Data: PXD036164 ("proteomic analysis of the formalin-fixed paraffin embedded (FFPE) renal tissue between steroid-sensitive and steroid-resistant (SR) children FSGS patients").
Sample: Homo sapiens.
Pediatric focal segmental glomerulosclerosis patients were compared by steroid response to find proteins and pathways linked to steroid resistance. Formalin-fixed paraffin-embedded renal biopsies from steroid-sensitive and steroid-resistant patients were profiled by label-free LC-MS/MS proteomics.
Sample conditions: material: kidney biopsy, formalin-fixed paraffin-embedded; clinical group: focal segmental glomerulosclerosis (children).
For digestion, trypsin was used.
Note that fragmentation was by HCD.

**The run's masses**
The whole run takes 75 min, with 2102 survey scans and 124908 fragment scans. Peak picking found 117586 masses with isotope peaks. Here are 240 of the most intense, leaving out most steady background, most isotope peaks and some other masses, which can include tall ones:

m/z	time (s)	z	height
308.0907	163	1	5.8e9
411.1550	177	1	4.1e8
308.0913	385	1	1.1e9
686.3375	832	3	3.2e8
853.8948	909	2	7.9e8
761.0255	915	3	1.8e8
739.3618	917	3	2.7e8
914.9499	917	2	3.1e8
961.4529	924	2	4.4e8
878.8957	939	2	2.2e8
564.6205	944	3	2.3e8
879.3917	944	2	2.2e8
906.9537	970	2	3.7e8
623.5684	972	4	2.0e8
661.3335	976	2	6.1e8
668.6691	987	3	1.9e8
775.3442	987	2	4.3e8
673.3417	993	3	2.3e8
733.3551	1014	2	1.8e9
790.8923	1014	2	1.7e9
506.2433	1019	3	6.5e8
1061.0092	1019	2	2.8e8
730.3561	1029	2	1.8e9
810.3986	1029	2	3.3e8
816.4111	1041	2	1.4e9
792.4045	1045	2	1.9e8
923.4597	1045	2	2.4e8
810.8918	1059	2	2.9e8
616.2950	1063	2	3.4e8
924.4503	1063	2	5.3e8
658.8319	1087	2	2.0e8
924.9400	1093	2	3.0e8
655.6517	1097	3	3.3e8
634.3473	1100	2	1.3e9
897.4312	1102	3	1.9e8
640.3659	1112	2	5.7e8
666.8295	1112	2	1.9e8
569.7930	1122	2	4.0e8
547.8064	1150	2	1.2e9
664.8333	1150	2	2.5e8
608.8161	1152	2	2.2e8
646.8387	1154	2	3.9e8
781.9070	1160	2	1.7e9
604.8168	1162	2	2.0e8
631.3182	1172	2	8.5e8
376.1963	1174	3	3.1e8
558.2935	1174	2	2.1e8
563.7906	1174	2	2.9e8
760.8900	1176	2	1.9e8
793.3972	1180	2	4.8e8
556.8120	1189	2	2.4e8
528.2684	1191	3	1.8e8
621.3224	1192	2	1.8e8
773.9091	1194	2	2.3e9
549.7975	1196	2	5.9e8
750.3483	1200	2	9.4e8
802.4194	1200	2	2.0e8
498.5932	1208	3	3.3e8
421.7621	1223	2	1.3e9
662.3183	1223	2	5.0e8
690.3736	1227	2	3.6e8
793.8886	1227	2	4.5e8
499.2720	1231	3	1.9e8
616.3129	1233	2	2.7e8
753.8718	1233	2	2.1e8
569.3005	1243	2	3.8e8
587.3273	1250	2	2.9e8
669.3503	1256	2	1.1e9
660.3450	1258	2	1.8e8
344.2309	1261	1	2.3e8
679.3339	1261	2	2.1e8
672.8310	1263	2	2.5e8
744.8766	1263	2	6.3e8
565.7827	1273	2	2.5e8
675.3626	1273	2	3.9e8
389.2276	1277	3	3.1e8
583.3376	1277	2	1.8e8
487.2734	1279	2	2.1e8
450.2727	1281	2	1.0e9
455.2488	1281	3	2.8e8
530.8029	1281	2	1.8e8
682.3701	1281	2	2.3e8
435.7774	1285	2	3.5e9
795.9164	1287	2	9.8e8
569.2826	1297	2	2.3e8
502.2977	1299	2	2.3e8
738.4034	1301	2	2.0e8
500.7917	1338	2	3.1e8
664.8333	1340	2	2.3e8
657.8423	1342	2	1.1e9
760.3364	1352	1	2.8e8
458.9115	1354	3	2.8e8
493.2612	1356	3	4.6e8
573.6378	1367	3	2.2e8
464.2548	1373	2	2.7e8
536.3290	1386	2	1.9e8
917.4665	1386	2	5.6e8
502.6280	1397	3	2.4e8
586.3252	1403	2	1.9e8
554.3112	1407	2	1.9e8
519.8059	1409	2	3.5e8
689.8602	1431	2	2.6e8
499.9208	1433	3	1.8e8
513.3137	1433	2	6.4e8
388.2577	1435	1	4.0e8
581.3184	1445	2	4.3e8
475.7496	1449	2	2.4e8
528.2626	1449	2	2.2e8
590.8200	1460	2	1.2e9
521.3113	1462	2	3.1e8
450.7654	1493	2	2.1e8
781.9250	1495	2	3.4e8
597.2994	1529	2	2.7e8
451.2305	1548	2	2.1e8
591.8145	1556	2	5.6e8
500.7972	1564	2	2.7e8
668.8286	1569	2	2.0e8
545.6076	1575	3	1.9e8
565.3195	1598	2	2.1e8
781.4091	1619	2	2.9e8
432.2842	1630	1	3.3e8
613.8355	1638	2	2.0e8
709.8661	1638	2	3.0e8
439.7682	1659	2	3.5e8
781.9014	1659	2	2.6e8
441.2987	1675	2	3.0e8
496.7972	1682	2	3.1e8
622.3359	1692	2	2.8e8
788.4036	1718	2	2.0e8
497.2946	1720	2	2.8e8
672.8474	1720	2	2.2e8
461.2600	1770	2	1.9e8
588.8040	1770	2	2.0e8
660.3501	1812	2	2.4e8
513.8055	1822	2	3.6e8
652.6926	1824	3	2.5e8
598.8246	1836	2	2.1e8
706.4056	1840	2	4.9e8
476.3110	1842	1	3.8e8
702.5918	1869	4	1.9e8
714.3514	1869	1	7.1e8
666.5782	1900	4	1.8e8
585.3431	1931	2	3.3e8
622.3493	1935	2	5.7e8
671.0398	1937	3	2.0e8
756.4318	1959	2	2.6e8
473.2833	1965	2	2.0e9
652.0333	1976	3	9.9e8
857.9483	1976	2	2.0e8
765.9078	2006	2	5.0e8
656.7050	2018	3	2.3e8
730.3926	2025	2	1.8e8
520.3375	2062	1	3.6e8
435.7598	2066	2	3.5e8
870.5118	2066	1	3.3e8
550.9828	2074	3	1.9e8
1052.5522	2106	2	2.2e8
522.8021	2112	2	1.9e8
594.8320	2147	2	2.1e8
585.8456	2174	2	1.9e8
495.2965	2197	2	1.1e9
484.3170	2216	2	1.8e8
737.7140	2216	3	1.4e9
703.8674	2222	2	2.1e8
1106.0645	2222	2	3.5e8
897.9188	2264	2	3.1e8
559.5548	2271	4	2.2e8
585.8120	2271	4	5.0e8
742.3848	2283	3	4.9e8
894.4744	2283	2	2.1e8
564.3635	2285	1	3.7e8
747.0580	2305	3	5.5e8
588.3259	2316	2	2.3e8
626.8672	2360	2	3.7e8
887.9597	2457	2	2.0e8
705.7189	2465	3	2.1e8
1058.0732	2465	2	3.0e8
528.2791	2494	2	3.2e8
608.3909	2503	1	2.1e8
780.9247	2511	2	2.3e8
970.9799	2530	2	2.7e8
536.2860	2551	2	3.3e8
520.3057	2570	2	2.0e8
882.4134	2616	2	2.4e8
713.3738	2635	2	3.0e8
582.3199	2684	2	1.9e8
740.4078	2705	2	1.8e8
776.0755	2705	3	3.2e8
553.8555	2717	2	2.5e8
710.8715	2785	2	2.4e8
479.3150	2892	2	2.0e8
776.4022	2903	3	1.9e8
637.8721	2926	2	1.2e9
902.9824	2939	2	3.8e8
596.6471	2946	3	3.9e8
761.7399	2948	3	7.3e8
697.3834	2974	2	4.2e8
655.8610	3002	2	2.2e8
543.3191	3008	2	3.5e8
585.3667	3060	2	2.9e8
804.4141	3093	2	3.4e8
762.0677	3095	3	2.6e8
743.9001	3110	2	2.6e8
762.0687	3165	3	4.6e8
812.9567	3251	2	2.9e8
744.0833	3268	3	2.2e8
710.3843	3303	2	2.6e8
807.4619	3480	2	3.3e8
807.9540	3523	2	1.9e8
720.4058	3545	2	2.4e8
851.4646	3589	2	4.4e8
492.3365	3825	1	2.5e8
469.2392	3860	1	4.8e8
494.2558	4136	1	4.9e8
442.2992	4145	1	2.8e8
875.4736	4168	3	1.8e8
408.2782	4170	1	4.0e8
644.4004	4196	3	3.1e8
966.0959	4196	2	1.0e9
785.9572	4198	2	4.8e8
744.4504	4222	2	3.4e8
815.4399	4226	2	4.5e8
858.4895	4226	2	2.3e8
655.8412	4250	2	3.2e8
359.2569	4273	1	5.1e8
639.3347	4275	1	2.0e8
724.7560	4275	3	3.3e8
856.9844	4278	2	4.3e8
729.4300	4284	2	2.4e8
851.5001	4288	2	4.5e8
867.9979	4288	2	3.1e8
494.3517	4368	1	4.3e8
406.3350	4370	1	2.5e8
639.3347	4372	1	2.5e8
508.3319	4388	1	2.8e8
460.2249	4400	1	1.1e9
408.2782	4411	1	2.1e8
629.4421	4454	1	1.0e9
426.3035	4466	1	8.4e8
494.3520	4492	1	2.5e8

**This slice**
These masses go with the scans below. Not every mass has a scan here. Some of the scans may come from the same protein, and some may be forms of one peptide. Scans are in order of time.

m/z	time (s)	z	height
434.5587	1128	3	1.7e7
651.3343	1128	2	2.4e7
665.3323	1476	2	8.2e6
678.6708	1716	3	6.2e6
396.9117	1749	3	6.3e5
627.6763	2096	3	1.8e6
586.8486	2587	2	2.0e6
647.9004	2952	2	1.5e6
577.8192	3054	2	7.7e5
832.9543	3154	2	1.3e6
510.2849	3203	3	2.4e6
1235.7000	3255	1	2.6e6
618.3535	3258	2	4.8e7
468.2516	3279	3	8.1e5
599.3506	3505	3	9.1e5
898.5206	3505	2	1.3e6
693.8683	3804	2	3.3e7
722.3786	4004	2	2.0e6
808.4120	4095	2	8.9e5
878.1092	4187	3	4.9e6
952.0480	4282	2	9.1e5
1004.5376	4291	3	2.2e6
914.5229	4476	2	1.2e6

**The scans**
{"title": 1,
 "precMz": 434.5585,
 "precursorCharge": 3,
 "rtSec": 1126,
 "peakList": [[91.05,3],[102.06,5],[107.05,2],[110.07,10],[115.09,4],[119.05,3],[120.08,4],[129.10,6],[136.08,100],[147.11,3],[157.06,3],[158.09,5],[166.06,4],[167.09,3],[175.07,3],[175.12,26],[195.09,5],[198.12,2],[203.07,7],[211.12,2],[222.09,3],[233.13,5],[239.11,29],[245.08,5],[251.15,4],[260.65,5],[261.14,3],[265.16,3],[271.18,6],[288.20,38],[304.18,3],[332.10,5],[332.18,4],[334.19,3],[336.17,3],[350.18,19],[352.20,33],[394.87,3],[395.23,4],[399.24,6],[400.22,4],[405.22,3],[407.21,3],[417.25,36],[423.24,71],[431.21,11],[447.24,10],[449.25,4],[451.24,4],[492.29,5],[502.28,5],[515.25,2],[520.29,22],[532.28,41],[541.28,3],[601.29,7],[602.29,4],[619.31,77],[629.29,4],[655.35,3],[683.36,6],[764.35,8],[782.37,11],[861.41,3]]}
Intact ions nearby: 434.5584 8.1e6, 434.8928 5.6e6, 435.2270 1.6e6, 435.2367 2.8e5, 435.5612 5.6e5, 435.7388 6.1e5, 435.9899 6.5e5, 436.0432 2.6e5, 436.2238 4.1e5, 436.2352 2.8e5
ID: THLAPYSDELR
Certainty: near certain, 99%
Protein: Apolipoprotein A-I (APOA1, P02647)
Peak assignments: 102.06 [imm. E] | 110.07 [imm. H] | 136.08 [imm. Y] | 158.09 [y1-NH3] | 175.07 [int SD-CO] | 175.12 [y1] | 203.07 [int SD] | 211.12 [a2] | 239.11 [b2] | 245.08 [int DE] | 251.15 [int HL] | 260.65 [b5 2+] | 271.18 [y2-NH3] | 288.20 [y2] | 334.19 [b3-H2O] | 352.20 [b3] | 400.22 [y3-NH3] | 405.22 [b4-H2O] | 417.25 [y3] | 423.24 [b4] | 431.21 [y7-H2O 2+] | 502.28 [b5-H2O] | 515.25 [y4-NH3] | 520.29 [b5] | 532.28 [y4] | 601.29 [y5-H2O] | 602.29 [y5-NH3] | 619.31 [y5] | 683.36 [b6] | 782.37 [y6] | 861.41 [y7-H2O]

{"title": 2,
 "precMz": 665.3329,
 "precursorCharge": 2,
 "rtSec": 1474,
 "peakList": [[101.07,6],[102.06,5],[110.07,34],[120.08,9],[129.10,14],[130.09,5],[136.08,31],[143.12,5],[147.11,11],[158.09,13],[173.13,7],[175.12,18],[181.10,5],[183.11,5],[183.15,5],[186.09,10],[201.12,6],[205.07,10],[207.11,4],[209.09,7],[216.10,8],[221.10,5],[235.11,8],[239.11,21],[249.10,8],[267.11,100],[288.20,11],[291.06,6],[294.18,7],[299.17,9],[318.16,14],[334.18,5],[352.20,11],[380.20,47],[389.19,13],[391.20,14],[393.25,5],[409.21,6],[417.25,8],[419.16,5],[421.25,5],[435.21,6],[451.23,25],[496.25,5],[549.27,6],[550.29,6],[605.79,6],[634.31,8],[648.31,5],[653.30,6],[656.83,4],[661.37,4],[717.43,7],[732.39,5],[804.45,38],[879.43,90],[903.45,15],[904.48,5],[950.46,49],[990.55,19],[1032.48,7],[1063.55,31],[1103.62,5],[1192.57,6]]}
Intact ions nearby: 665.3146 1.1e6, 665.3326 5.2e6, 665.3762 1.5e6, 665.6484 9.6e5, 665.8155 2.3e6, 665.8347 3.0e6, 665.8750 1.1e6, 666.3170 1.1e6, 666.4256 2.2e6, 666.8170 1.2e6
Against scan 1, this peptide measures about 28.00 Da heavier. The peaks in common include that scan's y1, y2 and y3. Moved by the same mass: scan 1's b2 to 267.11, b3 to 380.20, b4 to 451.23.
ID: [Formyl]-THLAPYSDELR
Certainty: very likely, 85%
Protein: Apolipoprotein A-I (APOA1, P02647)
Peak assignments: 102.06 [a1] | 110.07 [imm. H] | 136.08 [imm. Y] | 158.09 [y1-NH3] | 175.12 [y1] | 239.11 [a2] | 249.10 [b2-H2O] | 267.11 [b2] | 288.20 [y2] | 352.20 [a3] | 380.20 [b3] | 417.25 [y3] | 451.23 [b4] | 879.43 [y7] | 950.46 [y8] | 1063.55 [y9]

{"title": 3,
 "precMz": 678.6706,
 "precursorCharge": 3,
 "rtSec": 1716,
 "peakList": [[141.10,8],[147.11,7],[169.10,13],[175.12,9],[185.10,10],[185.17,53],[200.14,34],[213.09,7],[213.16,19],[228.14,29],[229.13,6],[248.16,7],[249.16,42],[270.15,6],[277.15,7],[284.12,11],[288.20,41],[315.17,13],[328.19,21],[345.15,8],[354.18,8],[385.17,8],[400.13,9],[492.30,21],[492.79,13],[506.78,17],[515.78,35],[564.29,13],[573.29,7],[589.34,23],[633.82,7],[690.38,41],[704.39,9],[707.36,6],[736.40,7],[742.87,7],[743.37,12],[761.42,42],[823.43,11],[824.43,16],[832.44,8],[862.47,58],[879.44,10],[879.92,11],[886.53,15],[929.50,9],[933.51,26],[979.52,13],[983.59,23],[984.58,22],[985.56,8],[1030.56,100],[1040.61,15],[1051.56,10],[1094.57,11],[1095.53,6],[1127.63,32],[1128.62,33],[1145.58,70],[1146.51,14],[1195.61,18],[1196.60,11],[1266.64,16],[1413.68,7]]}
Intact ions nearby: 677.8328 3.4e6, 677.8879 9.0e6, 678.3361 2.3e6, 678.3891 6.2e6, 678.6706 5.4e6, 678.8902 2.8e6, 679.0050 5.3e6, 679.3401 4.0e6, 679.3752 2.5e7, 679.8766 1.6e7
ID: LYGSEAFATDFQDSAAAK[Methyl]K
Certainty: long shot, 30%
Other contenders: LYGSEAFATDFQD[Methyl]SAAAKK - long shot, 10%
Protein: Alpha-1-antichymotrypsin (SERPINA3, P01011), if the peptide is right
Peak assignments (best match): 147.11 [y1] | 249.16 [a2] | 277.15 [b2] | 633.82 [y12 2+] | 704.39 [y7] | 707.36 [y13 2+] | 742.87 [y14 2+] | 743.37 [y14 2+ isotope] | 832.44 [y8] | 979.52 [y9] | 1195.61 [y11] | 1266.64 [y12] | 1413.68 [y13]

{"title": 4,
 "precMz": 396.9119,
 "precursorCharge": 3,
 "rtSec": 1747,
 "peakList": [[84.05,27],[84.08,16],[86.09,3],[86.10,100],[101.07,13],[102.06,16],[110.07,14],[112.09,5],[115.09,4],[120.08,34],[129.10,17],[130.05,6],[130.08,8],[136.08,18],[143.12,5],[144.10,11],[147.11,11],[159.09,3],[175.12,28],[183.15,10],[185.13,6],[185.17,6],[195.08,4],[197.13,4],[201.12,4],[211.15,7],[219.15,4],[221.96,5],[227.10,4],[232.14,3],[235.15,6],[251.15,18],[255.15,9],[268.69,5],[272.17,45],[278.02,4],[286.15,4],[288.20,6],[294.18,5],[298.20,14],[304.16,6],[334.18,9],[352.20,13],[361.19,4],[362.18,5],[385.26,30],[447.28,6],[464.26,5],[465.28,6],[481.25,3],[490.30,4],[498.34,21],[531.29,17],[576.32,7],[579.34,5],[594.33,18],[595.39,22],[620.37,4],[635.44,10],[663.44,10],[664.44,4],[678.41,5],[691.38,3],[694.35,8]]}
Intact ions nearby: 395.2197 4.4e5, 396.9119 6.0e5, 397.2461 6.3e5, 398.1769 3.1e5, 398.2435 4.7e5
ID: LHTLEPLIPR
Certainty: near certain, 99%
Protein: Scaffold protein ILK (ILK, Q13418)
Peak assignments: 84.05 [imm. E-H2O] | 86.10 [imm. L/I] | 102.06 [imm. E] | 110.07 [imm. H] | 112.09 [imm. R-NH3] | 175.12 [y1] | 183.15 [int PL-CO] | 211.15 [int PL] | 227.10 [int EP] | 251.15 [b2] | 255.15 [y2-NH3] | 272.17 [y2] | 298.20 [y5 2+] | 334.18 [b3-H2O] | 352.20 [b3] | 385.26 [y3] | 447.28 [b4-H2O] | 465.28 [b4] | 498.34 [y4] | 576.32 [b5-H2O] | 594.33 [b5] | 595.39 [y5] | 691.38 [b6]

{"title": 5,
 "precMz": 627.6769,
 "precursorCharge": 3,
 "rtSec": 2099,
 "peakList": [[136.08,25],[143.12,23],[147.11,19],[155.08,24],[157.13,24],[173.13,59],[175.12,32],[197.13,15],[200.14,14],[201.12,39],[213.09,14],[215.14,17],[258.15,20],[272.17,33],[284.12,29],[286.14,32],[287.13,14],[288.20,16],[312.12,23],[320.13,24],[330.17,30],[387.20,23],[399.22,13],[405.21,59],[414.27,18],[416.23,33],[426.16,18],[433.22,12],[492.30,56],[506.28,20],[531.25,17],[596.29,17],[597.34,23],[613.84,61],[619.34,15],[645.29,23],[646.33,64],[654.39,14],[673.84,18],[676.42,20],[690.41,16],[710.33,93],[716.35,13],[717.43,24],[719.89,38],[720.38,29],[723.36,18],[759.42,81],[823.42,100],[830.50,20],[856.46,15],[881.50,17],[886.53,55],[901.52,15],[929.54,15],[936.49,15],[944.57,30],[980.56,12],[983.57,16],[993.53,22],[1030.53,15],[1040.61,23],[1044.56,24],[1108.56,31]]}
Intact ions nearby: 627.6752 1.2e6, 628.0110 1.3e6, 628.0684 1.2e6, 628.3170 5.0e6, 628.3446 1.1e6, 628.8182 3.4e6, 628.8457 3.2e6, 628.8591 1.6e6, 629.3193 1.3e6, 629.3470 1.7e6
ID: TVEIPDPVEAGEEVK[Methyl]VR
Certainty: toss-up, 50%
Other contenders: TVEIPDPVEAGE[Methyl]EVKVR - long shot, 15%; TVEIPDPVEAGEE[Methyl]VKVR - long shot, 15%
Protein: Protein-glutamine gamma-glutamyltransferase 2 (TGM2, P21980)
Peak assignments (best match): 173.13 [a2] | 175.12 [y1] | 200.14 [y3-NH3 2+] | 201.12 [b2] | 330.17 [b3] | 613.84 [y11 2+] | 719.89 [y13 2+] | 901.52 [y8] | 1030.53 [y9] | 1108.56 [b11]

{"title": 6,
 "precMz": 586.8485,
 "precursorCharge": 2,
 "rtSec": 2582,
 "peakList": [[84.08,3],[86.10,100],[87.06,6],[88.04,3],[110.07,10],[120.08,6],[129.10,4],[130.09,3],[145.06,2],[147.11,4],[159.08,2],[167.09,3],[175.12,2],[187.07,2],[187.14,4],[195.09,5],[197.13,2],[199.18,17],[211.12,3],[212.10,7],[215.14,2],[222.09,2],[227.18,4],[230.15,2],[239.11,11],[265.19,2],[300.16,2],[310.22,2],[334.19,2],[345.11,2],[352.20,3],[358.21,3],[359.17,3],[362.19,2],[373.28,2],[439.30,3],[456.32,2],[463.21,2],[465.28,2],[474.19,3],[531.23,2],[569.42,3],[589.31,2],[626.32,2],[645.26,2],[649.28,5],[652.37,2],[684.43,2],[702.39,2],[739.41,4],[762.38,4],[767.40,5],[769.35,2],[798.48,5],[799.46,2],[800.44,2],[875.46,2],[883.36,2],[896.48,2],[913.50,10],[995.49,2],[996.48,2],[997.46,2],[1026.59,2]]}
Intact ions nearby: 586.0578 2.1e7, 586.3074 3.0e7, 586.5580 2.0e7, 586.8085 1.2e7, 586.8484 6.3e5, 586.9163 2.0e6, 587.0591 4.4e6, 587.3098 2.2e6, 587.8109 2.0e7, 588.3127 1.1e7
ID: TKQIQQWIK
Certainty: very likely, 90%
Protein: Translation initiation factor IF-3, mitochondrial (MTIF3, Q9H2K0)
Peak assignments: 84.08 [imm. K-NH3] | 86.10 [imm. L/I] | 129.10 [y1-H2O] | 130.09 [y1-NH3] | 147.11 [y1] | 230.15 [b2] | 358.21 [b3] | 702.39 [y5] | 913.50 [b7] | 1026.59 [b8]

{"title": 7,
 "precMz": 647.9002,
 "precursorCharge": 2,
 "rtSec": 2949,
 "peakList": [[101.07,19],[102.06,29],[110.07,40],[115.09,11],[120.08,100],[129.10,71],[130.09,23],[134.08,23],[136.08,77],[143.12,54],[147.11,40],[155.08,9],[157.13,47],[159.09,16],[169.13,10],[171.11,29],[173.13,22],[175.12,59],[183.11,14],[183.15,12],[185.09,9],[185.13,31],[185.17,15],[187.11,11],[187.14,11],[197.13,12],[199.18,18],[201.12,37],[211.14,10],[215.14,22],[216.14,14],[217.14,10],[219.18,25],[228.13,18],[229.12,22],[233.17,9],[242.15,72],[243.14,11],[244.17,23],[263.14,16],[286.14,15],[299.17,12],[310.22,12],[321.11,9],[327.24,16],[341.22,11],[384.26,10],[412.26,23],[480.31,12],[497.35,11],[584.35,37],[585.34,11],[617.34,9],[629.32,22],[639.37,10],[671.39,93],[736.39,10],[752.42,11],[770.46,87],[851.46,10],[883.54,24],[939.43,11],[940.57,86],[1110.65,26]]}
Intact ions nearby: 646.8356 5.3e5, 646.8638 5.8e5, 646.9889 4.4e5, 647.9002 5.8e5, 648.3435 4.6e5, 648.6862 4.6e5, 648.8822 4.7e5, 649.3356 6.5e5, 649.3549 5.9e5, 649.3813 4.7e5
ID: ALGLGLVSPAQLR
Certainty: near certain, 99%
Protein: ATP synthase mitochondrial F1 complex assembly factor 1 (ATPAF1, Q5TC12)
Peak assignments: 101.07 [imm. Q] | 157.13 [a2] | 175.12 [y1] | 185.13 [b2] | 228.13 [int GLG] | 242.15 [b3] | 341.22 [int LGLG] | 384.26 [a5] | 412.26 [b5] | 584.35 [y5] | 671.39 [y6] | 770.46 [y7] | 883.54 [y8] | 940.57 [y9]

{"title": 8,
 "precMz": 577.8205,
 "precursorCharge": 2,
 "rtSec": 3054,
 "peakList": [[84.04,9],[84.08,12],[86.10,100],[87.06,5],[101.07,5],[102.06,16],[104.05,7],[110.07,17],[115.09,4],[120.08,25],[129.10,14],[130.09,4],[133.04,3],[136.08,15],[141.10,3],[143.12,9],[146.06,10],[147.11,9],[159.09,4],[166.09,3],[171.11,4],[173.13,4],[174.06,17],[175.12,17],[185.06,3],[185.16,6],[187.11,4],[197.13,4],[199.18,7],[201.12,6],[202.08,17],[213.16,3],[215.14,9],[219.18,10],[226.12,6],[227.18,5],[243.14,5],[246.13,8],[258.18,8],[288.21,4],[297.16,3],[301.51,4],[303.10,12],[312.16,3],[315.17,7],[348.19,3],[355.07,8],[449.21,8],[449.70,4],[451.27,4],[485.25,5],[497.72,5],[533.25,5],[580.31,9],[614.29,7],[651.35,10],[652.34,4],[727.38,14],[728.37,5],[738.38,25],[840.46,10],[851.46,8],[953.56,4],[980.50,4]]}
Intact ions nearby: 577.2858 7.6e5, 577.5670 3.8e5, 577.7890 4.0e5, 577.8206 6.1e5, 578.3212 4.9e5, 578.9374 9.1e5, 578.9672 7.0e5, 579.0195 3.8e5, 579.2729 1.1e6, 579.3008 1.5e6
ID: SNLLIEYFR
Certainty: near certain, 99%
Protein: Protein-glutamine gamma-glutamyltransferase 2 (TGM2, P21980)
Peak assignments: 84.04 [imm. E-H2O] | 86.10 [imm. L/I] | 87.06 [imm. N] | 102.06 [imm. E] | 120.08 [imm. F] | 136.08 [imm. Y] | 175.12 [y1] | 185.06 [b2-NH3] | 202.08 [b2] | 297.16 [b3-H2O] | 315.17 [b3] | 485.25 [y3] | 614.29 [y4] | 727.38 [y5] | 840.46 [y6] | 953.56 [y7] | 980.50 [b8]

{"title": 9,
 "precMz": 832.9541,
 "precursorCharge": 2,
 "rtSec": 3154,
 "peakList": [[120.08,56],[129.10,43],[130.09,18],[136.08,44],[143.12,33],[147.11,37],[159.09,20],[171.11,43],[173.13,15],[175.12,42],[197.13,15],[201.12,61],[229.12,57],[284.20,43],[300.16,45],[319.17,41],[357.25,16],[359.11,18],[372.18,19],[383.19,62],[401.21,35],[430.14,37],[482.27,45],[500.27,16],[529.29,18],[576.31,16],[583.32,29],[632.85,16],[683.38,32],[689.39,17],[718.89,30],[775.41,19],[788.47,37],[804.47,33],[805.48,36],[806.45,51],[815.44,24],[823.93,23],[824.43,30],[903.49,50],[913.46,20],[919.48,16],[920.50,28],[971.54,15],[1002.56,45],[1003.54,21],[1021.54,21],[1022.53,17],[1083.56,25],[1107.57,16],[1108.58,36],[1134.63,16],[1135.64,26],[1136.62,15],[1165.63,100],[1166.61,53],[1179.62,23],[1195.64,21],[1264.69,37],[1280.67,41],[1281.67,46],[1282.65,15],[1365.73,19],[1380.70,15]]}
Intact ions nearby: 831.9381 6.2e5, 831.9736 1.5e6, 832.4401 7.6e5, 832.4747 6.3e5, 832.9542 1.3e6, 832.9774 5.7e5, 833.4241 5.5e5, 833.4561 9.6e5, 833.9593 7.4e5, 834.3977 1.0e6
ID: DLATVYVDVLK[Methyl]DSGR
Certainty: likely, 70%
Other contenders: DLATVYVDVLKD[Methyl]SGR - long shot, 20%
Protein: Apolipoprotein A-I (APOA1, P02647)
Peak assignments (best match): 136.08 [imm. Y] | 175.12 [y1] | 201.12 [a2] | 229.12 [b2] | 300.16 [b3] | 319.17 [y3] | 383.19 [b4-H2O] | 401.21 [b4] | 482.27 [b5-H2O] | 500.27 [b5] | 576.31 [y5] | 583.32 [y10 2+] | 632.85 [y11 2+] | 683.38 [y12 2+] | 689.39 [y6] | 718.89 [y13 2+] | 788.47 [y7] | 823.93 [parent-H2O 2+] | 824.43 [parent-NH3 2+] | 903.49 [y8] | 1002.56 [y9] | 1165.63 [y10] | 1264.69 [y11] | 1365.73 [y12]

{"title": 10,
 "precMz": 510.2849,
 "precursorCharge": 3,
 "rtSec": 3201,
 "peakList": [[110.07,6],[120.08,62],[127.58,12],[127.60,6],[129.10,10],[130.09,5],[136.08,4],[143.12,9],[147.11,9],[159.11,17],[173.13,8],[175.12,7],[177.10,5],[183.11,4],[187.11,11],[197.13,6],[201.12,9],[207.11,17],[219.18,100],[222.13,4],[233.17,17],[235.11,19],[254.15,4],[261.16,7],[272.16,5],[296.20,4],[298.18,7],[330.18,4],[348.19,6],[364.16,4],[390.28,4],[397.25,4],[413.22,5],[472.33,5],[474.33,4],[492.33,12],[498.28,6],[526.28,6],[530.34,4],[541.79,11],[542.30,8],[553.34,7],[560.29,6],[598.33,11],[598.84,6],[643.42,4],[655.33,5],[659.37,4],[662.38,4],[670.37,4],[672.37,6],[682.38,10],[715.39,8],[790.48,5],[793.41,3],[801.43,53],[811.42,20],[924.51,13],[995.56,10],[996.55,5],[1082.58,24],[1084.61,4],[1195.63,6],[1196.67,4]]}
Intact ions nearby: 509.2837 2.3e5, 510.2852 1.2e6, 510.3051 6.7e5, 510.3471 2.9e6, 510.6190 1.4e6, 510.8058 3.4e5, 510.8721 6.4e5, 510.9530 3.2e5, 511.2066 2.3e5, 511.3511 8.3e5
ID: VSFLSALEEYTK[Methyl]K
Certainty: very likely, 85%
Protein: Apolipoprotein A-I (APOA1, P02647)
Peak assignments: 120.08 [imm. F] | 129.10 [y1-H2O] | 130.09 [y1-NH3] | 136.08 [imm. Y] | 147.11 [y1] | 159.11 [a2] | 187.11 [b2] | 330.18 [int SFL-H2O] | 348.19 [int SFL] | 390.28 [y3] | 498.28 [y8 2+] | 541.79 [y9 2+] | 553.34 [y4] | 598.33 [y10 2+] | 682.38 [y5] | 715.39 [y12 2+] | 793.41 [y6-H2O] | 811.42 [y6] | 924.51 [y7] | 1082.58 [y9]

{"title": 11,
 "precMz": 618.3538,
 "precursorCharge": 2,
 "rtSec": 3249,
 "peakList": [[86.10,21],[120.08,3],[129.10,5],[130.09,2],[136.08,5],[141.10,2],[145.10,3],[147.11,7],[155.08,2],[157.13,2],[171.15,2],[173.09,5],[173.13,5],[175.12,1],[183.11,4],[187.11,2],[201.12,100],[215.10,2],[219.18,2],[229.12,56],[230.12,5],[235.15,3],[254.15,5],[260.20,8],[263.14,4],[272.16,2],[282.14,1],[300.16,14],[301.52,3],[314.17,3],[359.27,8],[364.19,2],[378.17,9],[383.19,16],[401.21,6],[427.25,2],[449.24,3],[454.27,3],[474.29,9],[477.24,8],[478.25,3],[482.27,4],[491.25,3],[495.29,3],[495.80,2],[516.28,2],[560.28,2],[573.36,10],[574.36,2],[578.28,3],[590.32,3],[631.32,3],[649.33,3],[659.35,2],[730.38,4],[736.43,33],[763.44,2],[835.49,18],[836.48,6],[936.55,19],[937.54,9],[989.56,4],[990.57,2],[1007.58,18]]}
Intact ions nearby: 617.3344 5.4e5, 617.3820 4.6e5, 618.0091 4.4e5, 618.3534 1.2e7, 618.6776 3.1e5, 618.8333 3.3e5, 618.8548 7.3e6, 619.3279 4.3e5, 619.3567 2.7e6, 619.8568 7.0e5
ID: DLATVYVDVLK
Certainty: near certain, 99%
Protein: Apolipoprotein A-I (APOA1, P02647)
Peak assignments: 86.10 [imm. L/I] | 129.10 [y1-H2O] | 130.09 [y1-NH3] | 136.08 [imm. Y] | 145.10 [int AT-CO] | 147.11 [y1] | 155.08 [int AT-H2O] | 173.09 [int AT] | 187.11 [int VD-CO] | 201.12 [a2] | 215.10 [int VD] | 229.12 [b2] | 235.15 [int VY-CO] | 260.20 [y2] | 263.14 [int VY] | 272.16 [a3] | 282.14 [b3-H2O] | 300.16 [b3] | 314.17 [int VDV] | 359.27 [y3] | 364.19 [int TVY] | 378.17 [int YVD] | 383.19 [b4-H2O] | 401.21 [b4] | 474.29 [y4] | 477.24 [int VYVD] | 495.29 [y9-H2O 2+] | 573.36 [y5] | 736.43 [y6] | 835.49 [y7] | 936.55 [y8] | 1007.58 [y9]

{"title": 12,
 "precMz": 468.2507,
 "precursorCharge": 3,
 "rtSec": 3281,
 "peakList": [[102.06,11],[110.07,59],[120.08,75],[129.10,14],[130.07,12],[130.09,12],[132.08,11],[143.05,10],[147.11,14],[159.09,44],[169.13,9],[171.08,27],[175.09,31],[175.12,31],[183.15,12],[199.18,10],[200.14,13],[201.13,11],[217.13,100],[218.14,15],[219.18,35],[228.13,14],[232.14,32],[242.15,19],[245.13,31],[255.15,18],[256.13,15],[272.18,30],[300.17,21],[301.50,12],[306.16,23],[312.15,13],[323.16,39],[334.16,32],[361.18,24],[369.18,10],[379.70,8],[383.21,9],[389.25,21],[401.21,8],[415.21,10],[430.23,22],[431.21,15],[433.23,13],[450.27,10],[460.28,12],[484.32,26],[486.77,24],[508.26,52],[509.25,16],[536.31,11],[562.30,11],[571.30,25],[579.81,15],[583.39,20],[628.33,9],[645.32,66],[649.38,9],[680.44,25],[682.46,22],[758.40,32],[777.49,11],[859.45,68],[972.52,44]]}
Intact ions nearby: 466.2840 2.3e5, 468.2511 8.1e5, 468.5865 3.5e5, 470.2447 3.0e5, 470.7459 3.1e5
ID: PFWLTLHFEGR
Certainty: near certain, 99%
Protein: Protein-glutamine gamma-glutamyltransferase 2 (TGM2, P21980)
Peak assignments: 102.06 [imm. E] | 110.07 [imm. H] | 120.08 [imm. F] | 159.09 [imm. W] | 175.12 [y1] | 217.13 [a2] | 232.14 [y2] | 245.13 [b2] | 272.18 [int WL-CO] | 300.17 [int WL] | 306.16 [int FW-CO] | 323.16 [y5 2+] | 334.16 [int FW] | 361.18 [y3] | 379.70 [y6 2+] | 430.23 [y7 2+] | 431.21 [b3] | 486.77 [y8 2+] | 508.26 [y4] | 571.30 [y9-NH3 2+] | 579.81 [y9 2+] | 645.32 [y5] | 758.40 [y6] | 859.45 [y7] | 972.52 [y8]

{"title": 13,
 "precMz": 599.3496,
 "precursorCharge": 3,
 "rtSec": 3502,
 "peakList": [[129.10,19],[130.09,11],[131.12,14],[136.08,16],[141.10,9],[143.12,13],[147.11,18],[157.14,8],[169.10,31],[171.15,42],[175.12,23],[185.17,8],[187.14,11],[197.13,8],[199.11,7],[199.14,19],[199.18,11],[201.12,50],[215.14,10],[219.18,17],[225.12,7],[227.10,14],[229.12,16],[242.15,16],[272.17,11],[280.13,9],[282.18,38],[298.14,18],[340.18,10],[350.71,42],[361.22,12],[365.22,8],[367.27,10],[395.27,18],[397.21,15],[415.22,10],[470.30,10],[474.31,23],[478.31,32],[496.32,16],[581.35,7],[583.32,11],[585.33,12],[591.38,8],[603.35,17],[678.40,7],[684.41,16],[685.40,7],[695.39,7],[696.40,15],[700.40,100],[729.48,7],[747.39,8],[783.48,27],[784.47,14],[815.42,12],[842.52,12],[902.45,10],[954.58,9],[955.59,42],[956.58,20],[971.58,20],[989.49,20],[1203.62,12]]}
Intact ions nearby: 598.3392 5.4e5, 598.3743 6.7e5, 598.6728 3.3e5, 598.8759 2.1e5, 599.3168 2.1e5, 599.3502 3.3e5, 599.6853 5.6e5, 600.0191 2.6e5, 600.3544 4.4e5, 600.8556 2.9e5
ID: VVPALITLSSDPEISVR
Certainty: near certain, 99%
Protein: a variant or close relative of RAB11-binding protein RELCH (RELCH, Q9P260)
Peak assignments: 171.15 [a2] | 175.12 [y1] | 199.14 [b2] | 282.18 [int PAL] | 350.71 [y6 2+] | 361.22 [y3] | 395.27 [int PALI] | 474.31 [y4] | 585.33 [y5-H2O] | 603.35 [y5] | 700.40 [y6] | 815.42 [y7] | 902.45 [y8] | 989.49 [y9] | 1203.62 [y11]

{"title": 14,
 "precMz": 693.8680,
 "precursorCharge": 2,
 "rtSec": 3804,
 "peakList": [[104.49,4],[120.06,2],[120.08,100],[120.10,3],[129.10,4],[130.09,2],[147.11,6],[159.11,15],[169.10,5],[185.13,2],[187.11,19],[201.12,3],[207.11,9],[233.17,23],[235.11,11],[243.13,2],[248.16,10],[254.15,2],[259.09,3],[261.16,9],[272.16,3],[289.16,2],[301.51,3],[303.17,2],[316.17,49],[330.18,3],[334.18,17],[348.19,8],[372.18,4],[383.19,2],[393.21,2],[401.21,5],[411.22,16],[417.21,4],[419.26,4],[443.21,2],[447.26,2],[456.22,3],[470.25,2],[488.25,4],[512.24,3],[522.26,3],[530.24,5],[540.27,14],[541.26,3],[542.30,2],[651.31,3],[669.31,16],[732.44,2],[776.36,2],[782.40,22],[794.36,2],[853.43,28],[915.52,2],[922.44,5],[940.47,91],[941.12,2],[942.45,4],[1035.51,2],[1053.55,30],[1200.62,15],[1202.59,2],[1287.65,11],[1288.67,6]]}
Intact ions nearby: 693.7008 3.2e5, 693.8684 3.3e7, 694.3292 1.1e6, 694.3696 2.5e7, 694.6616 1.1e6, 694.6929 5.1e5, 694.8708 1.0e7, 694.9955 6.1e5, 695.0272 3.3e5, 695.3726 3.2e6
Compared with scan 10, this peptide measures about 142.11 Da lighter. Shared peaks include that scan's b2 and y1. Moved by the same mass: that scan's y3 to 248.16 (y2 here), y4 to 411.22 (y3 here), y5 to 540.27 (y4 here), y6 to 669.31 (y5 here), y7 to 782.40 (y6 here).
ID: VSFLSALEEYTK
Certainty: near certain, 99%
Protein: Apolipoprotein A-I (APOA1, P02647)
Peak assignments: 120.08 [imm. F] | 129.10 [y1-H2O] | 130.09 [y1-NH3] | 147.11 [y1] | 159.11 [a2] | 169.10 [b2-H2O] | 185.13 [int AL] | 187.11 [b2] | 201.12 [int LS] | 207.11 [int SF-CO] | 233.17 [int FL-CO] | 235.11 [int SF] | 243.13 [int LE] | 248.16 [y2] | 254.15 [int LSA-H2O] | 259.09 [int EE] | 261.16 [int FL] | 272.16 [int LSA] | 316.17 [b3-H2O] | 330.18 [int SFL-H2O] | 334.18 [b3] | 348.19 [int SFL] | 372.18 [int LEE] | 383.19 [y6-NH3 2+] | 401.21 [int SALE] | 411.22 [y3] | 443.21 [int ALEE] | 447.26 [b4] | 522.26 [y4-H2O] | 540.27 [y4] | 669.31 [y5] | 782.40 [y6] | 853.43 [y7] | 940.47 [y8] | 1053.55 [y9] | 1200.62 [y10] | 1287.65 [y11]

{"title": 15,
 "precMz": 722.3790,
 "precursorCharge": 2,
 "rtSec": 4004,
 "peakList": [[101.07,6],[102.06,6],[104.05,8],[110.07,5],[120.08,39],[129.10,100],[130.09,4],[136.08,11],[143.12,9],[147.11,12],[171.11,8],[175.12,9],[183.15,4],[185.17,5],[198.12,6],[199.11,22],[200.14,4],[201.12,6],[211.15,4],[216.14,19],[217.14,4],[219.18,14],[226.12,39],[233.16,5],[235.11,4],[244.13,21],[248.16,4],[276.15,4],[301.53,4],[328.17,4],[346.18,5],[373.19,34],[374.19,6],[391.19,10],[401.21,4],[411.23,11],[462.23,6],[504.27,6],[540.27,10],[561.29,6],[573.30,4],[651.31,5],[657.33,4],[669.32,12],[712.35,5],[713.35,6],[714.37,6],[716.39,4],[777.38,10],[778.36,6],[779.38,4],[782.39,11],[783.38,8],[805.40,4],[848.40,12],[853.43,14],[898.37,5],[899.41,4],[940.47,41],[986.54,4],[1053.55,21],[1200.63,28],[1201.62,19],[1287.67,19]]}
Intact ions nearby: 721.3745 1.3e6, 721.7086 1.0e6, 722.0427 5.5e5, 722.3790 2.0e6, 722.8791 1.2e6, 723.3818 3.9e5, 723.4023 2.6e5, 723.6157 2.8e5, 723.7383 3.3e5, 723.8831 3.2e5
Compared with scan 14, the neutral mass is about 57.02 Da heavier. Recurring here: scan 14's y4, y5, y6, y7, y8, y9, y10 and y11. Shifted by that mass: that scan's b2 to 244.13, b3 to 391.19, b4 to 504.27.
ID: [Carbamidomethyl]-VSFLSALEEYTK
Certainty: very likely, 85%
Protein: Apolipoprotein A-I (APOA1, P02647)
Peak assignments: 102.06 [imm. E] | 120.08 [imm. F] | 129.10 [a1] | 130.09 [y1-NH3] | 136.08 [imm. Y] | 147.11 [y1] | 201.12 [int LS] | 216.14 [a2] | 226.12 [b2-H2O] | 235.11 [int SF] | 244.13 [b2] | 248.16 [y2] | 373.19 [b3-H2O] | 391.19 [b3] | 411.23 [y3] | 462.23 [y8-NH3 2+] | 504.27 [b4] | 540.27 [y4] | 573.30 [b5-H2O] | 651.31 [y5-H2O] | 669.32 [y5] | 713.35 [parent-H2O 2+] | 782.39 [y6] | 853.43 [y7] | 940.47 [y8] | 1053.55 [y9] | 1200.63 [y10] | 1287.67 [y11]

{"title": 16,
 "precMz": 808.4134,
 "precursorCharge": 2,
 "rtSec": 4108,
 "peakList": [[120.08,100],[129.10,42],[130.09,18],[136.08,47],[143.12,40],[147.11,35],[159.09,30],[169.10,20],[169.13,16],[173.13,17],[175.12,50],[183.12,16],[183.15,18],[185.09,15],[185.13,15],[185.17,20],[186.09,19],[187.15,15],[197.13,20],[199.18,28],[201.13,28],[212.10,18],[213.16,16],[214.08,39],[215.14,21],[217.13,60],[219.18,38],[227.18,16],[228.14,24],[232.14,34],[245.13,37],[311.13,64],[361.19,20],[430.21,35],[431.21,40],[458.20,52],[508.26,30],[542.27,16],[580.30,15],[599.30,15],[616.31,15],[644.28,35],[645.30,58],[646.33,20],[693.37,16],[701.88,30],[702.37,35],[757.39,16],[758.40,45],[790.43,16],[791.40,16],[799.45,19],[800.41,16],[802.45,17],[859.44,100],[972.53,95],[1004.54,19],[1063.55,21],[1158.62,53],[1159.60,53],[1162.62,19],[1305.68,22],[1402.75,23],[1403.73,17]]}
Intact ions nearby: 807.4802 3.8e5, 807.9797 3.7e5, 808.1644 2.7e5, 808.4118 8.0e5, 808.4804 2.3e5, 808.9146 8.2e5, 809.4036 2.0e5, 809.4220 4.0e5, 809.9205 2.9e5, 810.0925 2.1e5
Against scan 12, this peptide measures about 213.08 Da heavier. The peaks in common include that scan's y1, y2, y3, y4, y5, y6, y7 and y8. Moved by the same mass: that scan's b2 to 458.20 (b4 here), b3 to 644.28 (b5 here).
ID: [Formyl]-GQPFWLTLHFEGR
Certainty: very likely, 90%
Protein: Protein-glutamine gamma-glutamyltransferase 2 (TGM2, P21980)
Peak assignments: 120.08 [imm. F] | 159.09 [imm. W] | 175.12 [y1] | 186.09 [a2] | 187.15 [int LT-CO] | 197.13 [int LT-H2O] | 214.08 [b2] | 215.14 [int LT] | 217.13 [int PF-CO] | 232.14 [y2] | 245.13 [int PF] | 311.13 [b3] | 361.19 [y3] | 430.21 [a4] | 431.21 [int PFW] | 458.20 [b4] | 508.26 [y4] | 644.28 [b5] | 645.30 [y5] | 701.88 [y11 2+] | 757.39 [y12-NH3 2+] | 758.40 [y6] | 859.44 [y7] | 972.53 [y8] | 1158.62 [y9] | 1305.68 [y10] | 1402.75 [y11]

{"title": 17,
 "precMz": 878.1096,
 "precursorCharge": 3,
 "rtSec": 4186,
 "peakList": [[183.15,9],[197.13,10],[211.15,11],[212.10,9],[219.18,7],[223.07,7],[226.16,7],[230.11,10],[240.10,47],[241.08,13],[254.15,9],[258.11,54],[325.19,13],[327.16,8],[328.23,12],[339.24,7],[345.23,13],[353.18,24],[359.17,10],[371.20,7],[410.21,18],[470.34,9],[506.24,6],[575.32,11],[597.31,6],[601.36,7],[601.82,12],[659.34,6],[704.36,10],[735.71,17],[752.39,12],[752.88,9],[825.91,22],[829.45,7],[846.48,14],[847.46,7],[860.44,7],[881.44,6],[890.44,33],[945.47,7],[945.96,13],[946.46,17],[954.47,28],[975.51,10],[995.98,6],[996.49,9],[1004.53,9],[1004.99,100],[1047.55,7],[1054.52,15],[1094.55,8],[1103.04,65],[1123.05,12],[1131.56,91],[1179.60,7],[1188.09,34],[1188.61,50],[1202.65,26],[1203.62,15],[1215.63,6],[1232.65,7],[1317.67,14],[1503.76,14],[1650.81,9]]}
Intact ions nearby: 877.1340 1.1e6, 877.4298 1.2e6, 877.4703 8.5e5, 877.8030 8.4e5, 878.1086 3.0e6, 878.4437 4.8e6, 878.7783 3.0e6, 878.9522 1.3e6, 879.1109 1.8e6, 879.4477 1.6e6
ID: EQLGPVTQEFWDNLEK[Methyl]ETEGLR
Certainty: very likely, 90%
Protein: Apolipoprotein A-I (APOA1, P02647)
Peak assignments: 197.13 [int PV] | 230.11 [a2] | 240.10 [b2-H2O] | 241.08 [b2-NH3] | 254.15 [int GPV] | 258.11 [b2] | 345.23 [y3] | 353.18 [b3-H2O] | 371.20 [b3] | 410.21 [b4-H2O] | 575.32 [y5] | 601.82 [y10 2+] | 659.34 [y11 2+] | 704.36 [y6] | 752.39 [y12 2+] | 825.91 [y13 2+] | 829.45 [y7-NH3] | 846.48 [y7] | 881.44 [y14-H2O 2+] | 890.44 [y14 2+] | 945.47 [y15-H2O 2+] | 945.96 [y15-NH3 2+] | 946.46 [y15-NH3 2+ isotope] | 954.47 [y15 2+] | 975.51 [y8] | 995.98 [y16-H2O 2+] | 996.49 [y16-NH3 2+] | 1004.99 [y16 2+] | 1054.52 [y17 2+] | 1094.55 [y18-NH3 2+] | 1103.04 [y18 2+] | 1123.05 [y19-NH3 2+] | 1131.56 [y19 2+] | 1179.60 [y20-NH3 2+] | 1188.09 [y20 2+] | 1202.65 [y10] | 1317.67 [y11] | 1503.76 [y12] | 1650.81 [y13]

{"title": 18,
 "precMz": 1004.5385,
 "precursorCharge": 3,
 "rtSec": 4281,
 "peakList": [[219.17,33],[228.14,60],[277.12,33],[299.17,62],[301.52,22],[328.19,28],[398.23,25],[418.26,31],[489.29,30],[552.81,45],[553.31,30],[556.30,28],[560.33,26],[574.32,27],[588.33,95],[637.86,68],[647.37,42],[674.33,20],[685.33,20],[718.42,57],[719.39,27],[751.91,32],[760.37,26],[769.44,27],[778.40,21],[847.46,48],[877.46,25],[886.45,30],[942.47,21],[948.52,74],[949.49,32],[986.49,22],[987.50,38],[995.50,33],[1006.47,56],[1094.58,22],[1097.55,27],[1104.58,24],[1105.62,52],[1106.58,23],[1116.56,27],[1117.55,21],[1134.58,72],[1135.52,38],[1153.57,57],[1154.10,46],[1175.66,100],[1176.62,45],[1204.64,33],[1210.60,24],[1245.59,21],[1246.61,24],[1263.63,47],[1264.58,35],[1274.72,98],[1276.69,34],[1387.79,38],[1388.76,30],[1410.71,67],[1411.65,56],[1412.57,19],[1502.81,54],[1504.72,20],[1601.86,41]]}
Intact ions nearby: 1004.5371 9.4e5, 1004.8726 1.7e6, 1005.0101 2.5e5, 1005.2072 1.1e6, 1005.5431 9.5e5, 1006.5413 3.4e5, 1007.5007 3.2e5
ID: NLAVSQVVHK[Formyl]AVLDVFEEGTEASAATAVK
Certainty: very likely, 85%
Protein: Alpha-1-antichymotrypsin (SERPINA3, P01011)
Peak assignments: 228.14 [b2] | 277.12 [int FE] | 299.17 [b3] | 328.19 [int VLD] | 398.23 [b4] | 418.26 [y4] | 552.81 [b10 2+] | 560.33 [y6] | 588.33 [b11 2+] | 637.86 [b12 2+] | 647.37 [y7] | 718.42 [y8] | 751.91 [b14 2+] | 847.46 [y9] | 948.52 [b9] | 987.50 [y11-H2O] | 995.50 [b18-NH3 2+] | 1116.56 [y12-H2O] | 1117.55 [y12-NH3] | 1134.58 [y12] | 1175.66 [b11] | 1245.59 [y13-H2O] | 1263.63 [y13] | 1274.72 [b12] | 1387.79 [b13] | 1502.81 [b14]

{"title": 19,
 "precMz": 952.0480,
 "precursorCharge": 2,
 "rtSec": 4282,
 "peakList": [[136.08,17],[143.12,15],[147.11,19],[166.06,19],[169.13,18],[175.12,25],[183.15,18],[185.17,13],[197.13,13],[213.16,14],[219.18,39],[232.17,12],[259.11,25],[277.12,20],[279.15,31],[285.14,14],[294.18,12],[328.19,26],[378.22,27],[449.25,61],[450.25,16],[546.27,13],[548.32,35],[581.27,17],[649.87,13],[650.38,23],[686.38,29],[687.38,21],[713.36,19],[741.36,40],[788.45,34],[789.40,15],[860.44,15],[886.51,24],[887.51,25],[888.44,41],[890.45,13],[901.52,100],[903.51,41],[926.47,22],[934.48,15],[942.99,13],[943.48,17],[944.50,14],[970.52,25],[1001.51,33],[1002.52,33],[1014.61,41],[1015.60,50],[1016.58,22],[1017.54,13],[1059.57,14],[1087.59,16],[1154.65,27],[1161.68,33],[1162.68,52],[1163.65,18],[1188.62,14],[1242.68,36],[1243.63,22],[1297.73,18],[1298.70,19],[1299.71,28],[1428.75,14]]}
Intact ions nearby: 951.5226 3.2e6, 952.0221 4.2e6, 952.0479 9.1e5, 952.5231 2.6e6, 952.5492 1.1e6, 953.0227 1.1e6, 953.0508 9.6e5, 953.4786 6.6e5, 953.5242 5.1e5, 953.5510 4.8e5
ID: [Formyl]-HIVAVLPEIDPVLFQGK
Certainty: very likely, 90%
Protein: N-acetyl-D-glucosamine kinase (NAGK, Q9UJ70)
Peak assignments: 147.11 [y1] | 166.06 [b1] | 279.15 [b2] | 378.22 [b3] | 449.25 [b4] | 548.32 [b5] | 887.51 [b8] | 1016.58 [y9] | 1242.68 [y11]

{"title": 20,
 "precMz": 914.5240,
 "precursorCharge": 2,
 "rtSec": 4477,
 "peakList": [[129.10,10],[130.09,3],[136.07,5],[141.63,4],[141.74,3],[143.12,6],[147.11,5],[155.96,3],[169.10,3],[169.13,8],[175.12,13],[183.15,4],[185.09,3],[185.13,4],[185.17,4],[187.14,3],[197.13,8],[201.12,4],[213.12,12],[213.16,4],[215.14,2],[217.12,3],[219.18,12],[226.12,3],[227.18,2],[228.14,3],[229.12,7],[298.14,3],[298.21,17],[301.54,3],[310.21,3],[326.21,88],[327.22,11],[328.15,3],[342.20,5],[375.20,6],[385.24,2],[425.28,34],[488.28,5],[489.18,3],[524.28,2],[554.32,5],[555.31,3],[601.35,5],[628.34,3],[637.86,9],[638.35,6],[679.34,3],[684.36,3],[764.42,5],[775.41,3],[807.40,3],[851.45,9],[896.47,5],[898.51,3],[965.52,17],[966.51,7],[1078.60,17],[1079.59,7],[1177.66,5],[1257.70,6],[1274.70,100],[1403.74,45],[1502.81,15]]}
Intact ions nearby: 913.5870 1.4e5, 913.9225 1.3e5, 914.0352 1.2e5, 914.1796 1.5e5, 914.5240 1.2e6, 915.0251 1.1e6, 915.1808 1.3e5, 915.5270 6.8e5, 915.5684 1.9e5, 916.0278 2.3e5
ID: [Formyl]-ALLVEPVINSYLLAER
Certainty: very likely, 85%
Protein: Protein-glutamine gamma-glutamyltransferase 2 (TGM2, P21980)
Peak assignments: 136.07 [imm. Y] | 169.13 [int PV-CO] | 175.12 [y1] | 185.13 [a2] | 197.13 [int PV] | 201.12 [int VE-CO] | 213.12 [b2] | 228.14 [int IN] | 229.12 [int VE] | 298.21 [a3] | 310.21 [int PVI] | 326.21 [b3] | 342.20 [int LVE] | 375.20 [y3] | 425.28 [b4] | 488.28 [y4] | 554.32 [b5] | 637.86 [y11 2+] | 764.42 [y6] | 851.45 [y7] | 965.52 [y8] | 1078.60 [y9] | 1177.66 [y10] | 1257.70 [y11-NH3] | 1274.70 [y11] | 1403.74 [y12] | 1502.81 [y13]

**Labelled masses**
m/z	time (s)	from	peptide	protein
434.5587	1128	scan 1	THLAPYSDELR	APOA1
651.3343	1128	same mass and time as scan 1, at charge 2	THLAPYSDELR	APOA1
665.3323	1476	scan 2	[Formyl]-THLAPYSDELR	APOA1
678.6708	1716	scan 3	LYGSEAFATDFQDSAAAK[Methyl]K (only a guess)	SERPINA3, if the peptide is right
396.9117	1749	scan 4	LHTLEPLIPR	ILK
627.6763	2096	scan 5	TVEIPDPVEAGEEVK[Methyl]VR (site uncertain)	TGM2
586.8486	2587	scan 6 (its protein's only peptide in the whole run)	TKQIQQWIK	MTIF3 (rests on one peptide)
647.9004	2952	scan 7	ALGLGLVSPAQLR	ATPAF1
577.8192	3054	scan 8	SNLLIEYFR	TGM2
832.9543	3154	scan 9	DLATVYVDVLK[Methyl]DSGR (site uncertain)	APOA1
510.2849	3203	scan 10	VSFLSALEEYTK[Methyl]K	APOA1
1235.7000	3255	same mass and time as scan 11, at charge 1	DLATVYVDVLK	APOA1
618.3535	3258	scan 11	DLATVYVDVLK	APOA1
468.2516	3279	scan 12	PFWLTLHFEGR	TGM2
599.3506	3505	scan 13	VVPALITLSSDPEISVR	a variant or close relative of RELCH
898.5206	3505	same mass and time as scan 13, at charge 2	VVPALITLSSDPEISVR	a variant or close relative of RELCH
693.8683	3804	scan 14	VSFLSALEEYTK	APOA1
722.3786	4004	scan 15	[Carbamidomethyl]-VSFLSALEEYTK	APOA1
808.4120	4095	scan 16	[Formyl]-GQPFWLTLHFEGR	TGM2
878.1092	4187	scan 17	EQLGPVTQEFWDNLEK[Methyl]ETEGLR	APOA1
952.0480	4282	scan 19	[Formyl]-HIVAVLPEIDPVLFQGK	NAGK
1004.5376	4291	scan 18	NLAVSQVVHK[Formyl]AVLDVFEEGTEASAATAVK	SERPINA3
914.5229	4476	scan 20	[Formyl]-ALLVEPVINSYLLAER	TGM2

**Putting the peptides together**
- Scans 1, 2, 9, 10, 11, 14, 15 and 17: 6 peptides of Apolipoprotein A-I (APOA1, P02647). These scans cover residues 37-51, 86-107, 185-195 and 251-263 of its 267 residues.
- Scans 5, 8, 12, 16 and 20: 5 peptides of Protein-glutamine gamma-glutamyltransferase 2 (TGM2, P21980). These scans cover residues 36-48, 309-317, 565-580 and 635-651 of its 687 residues.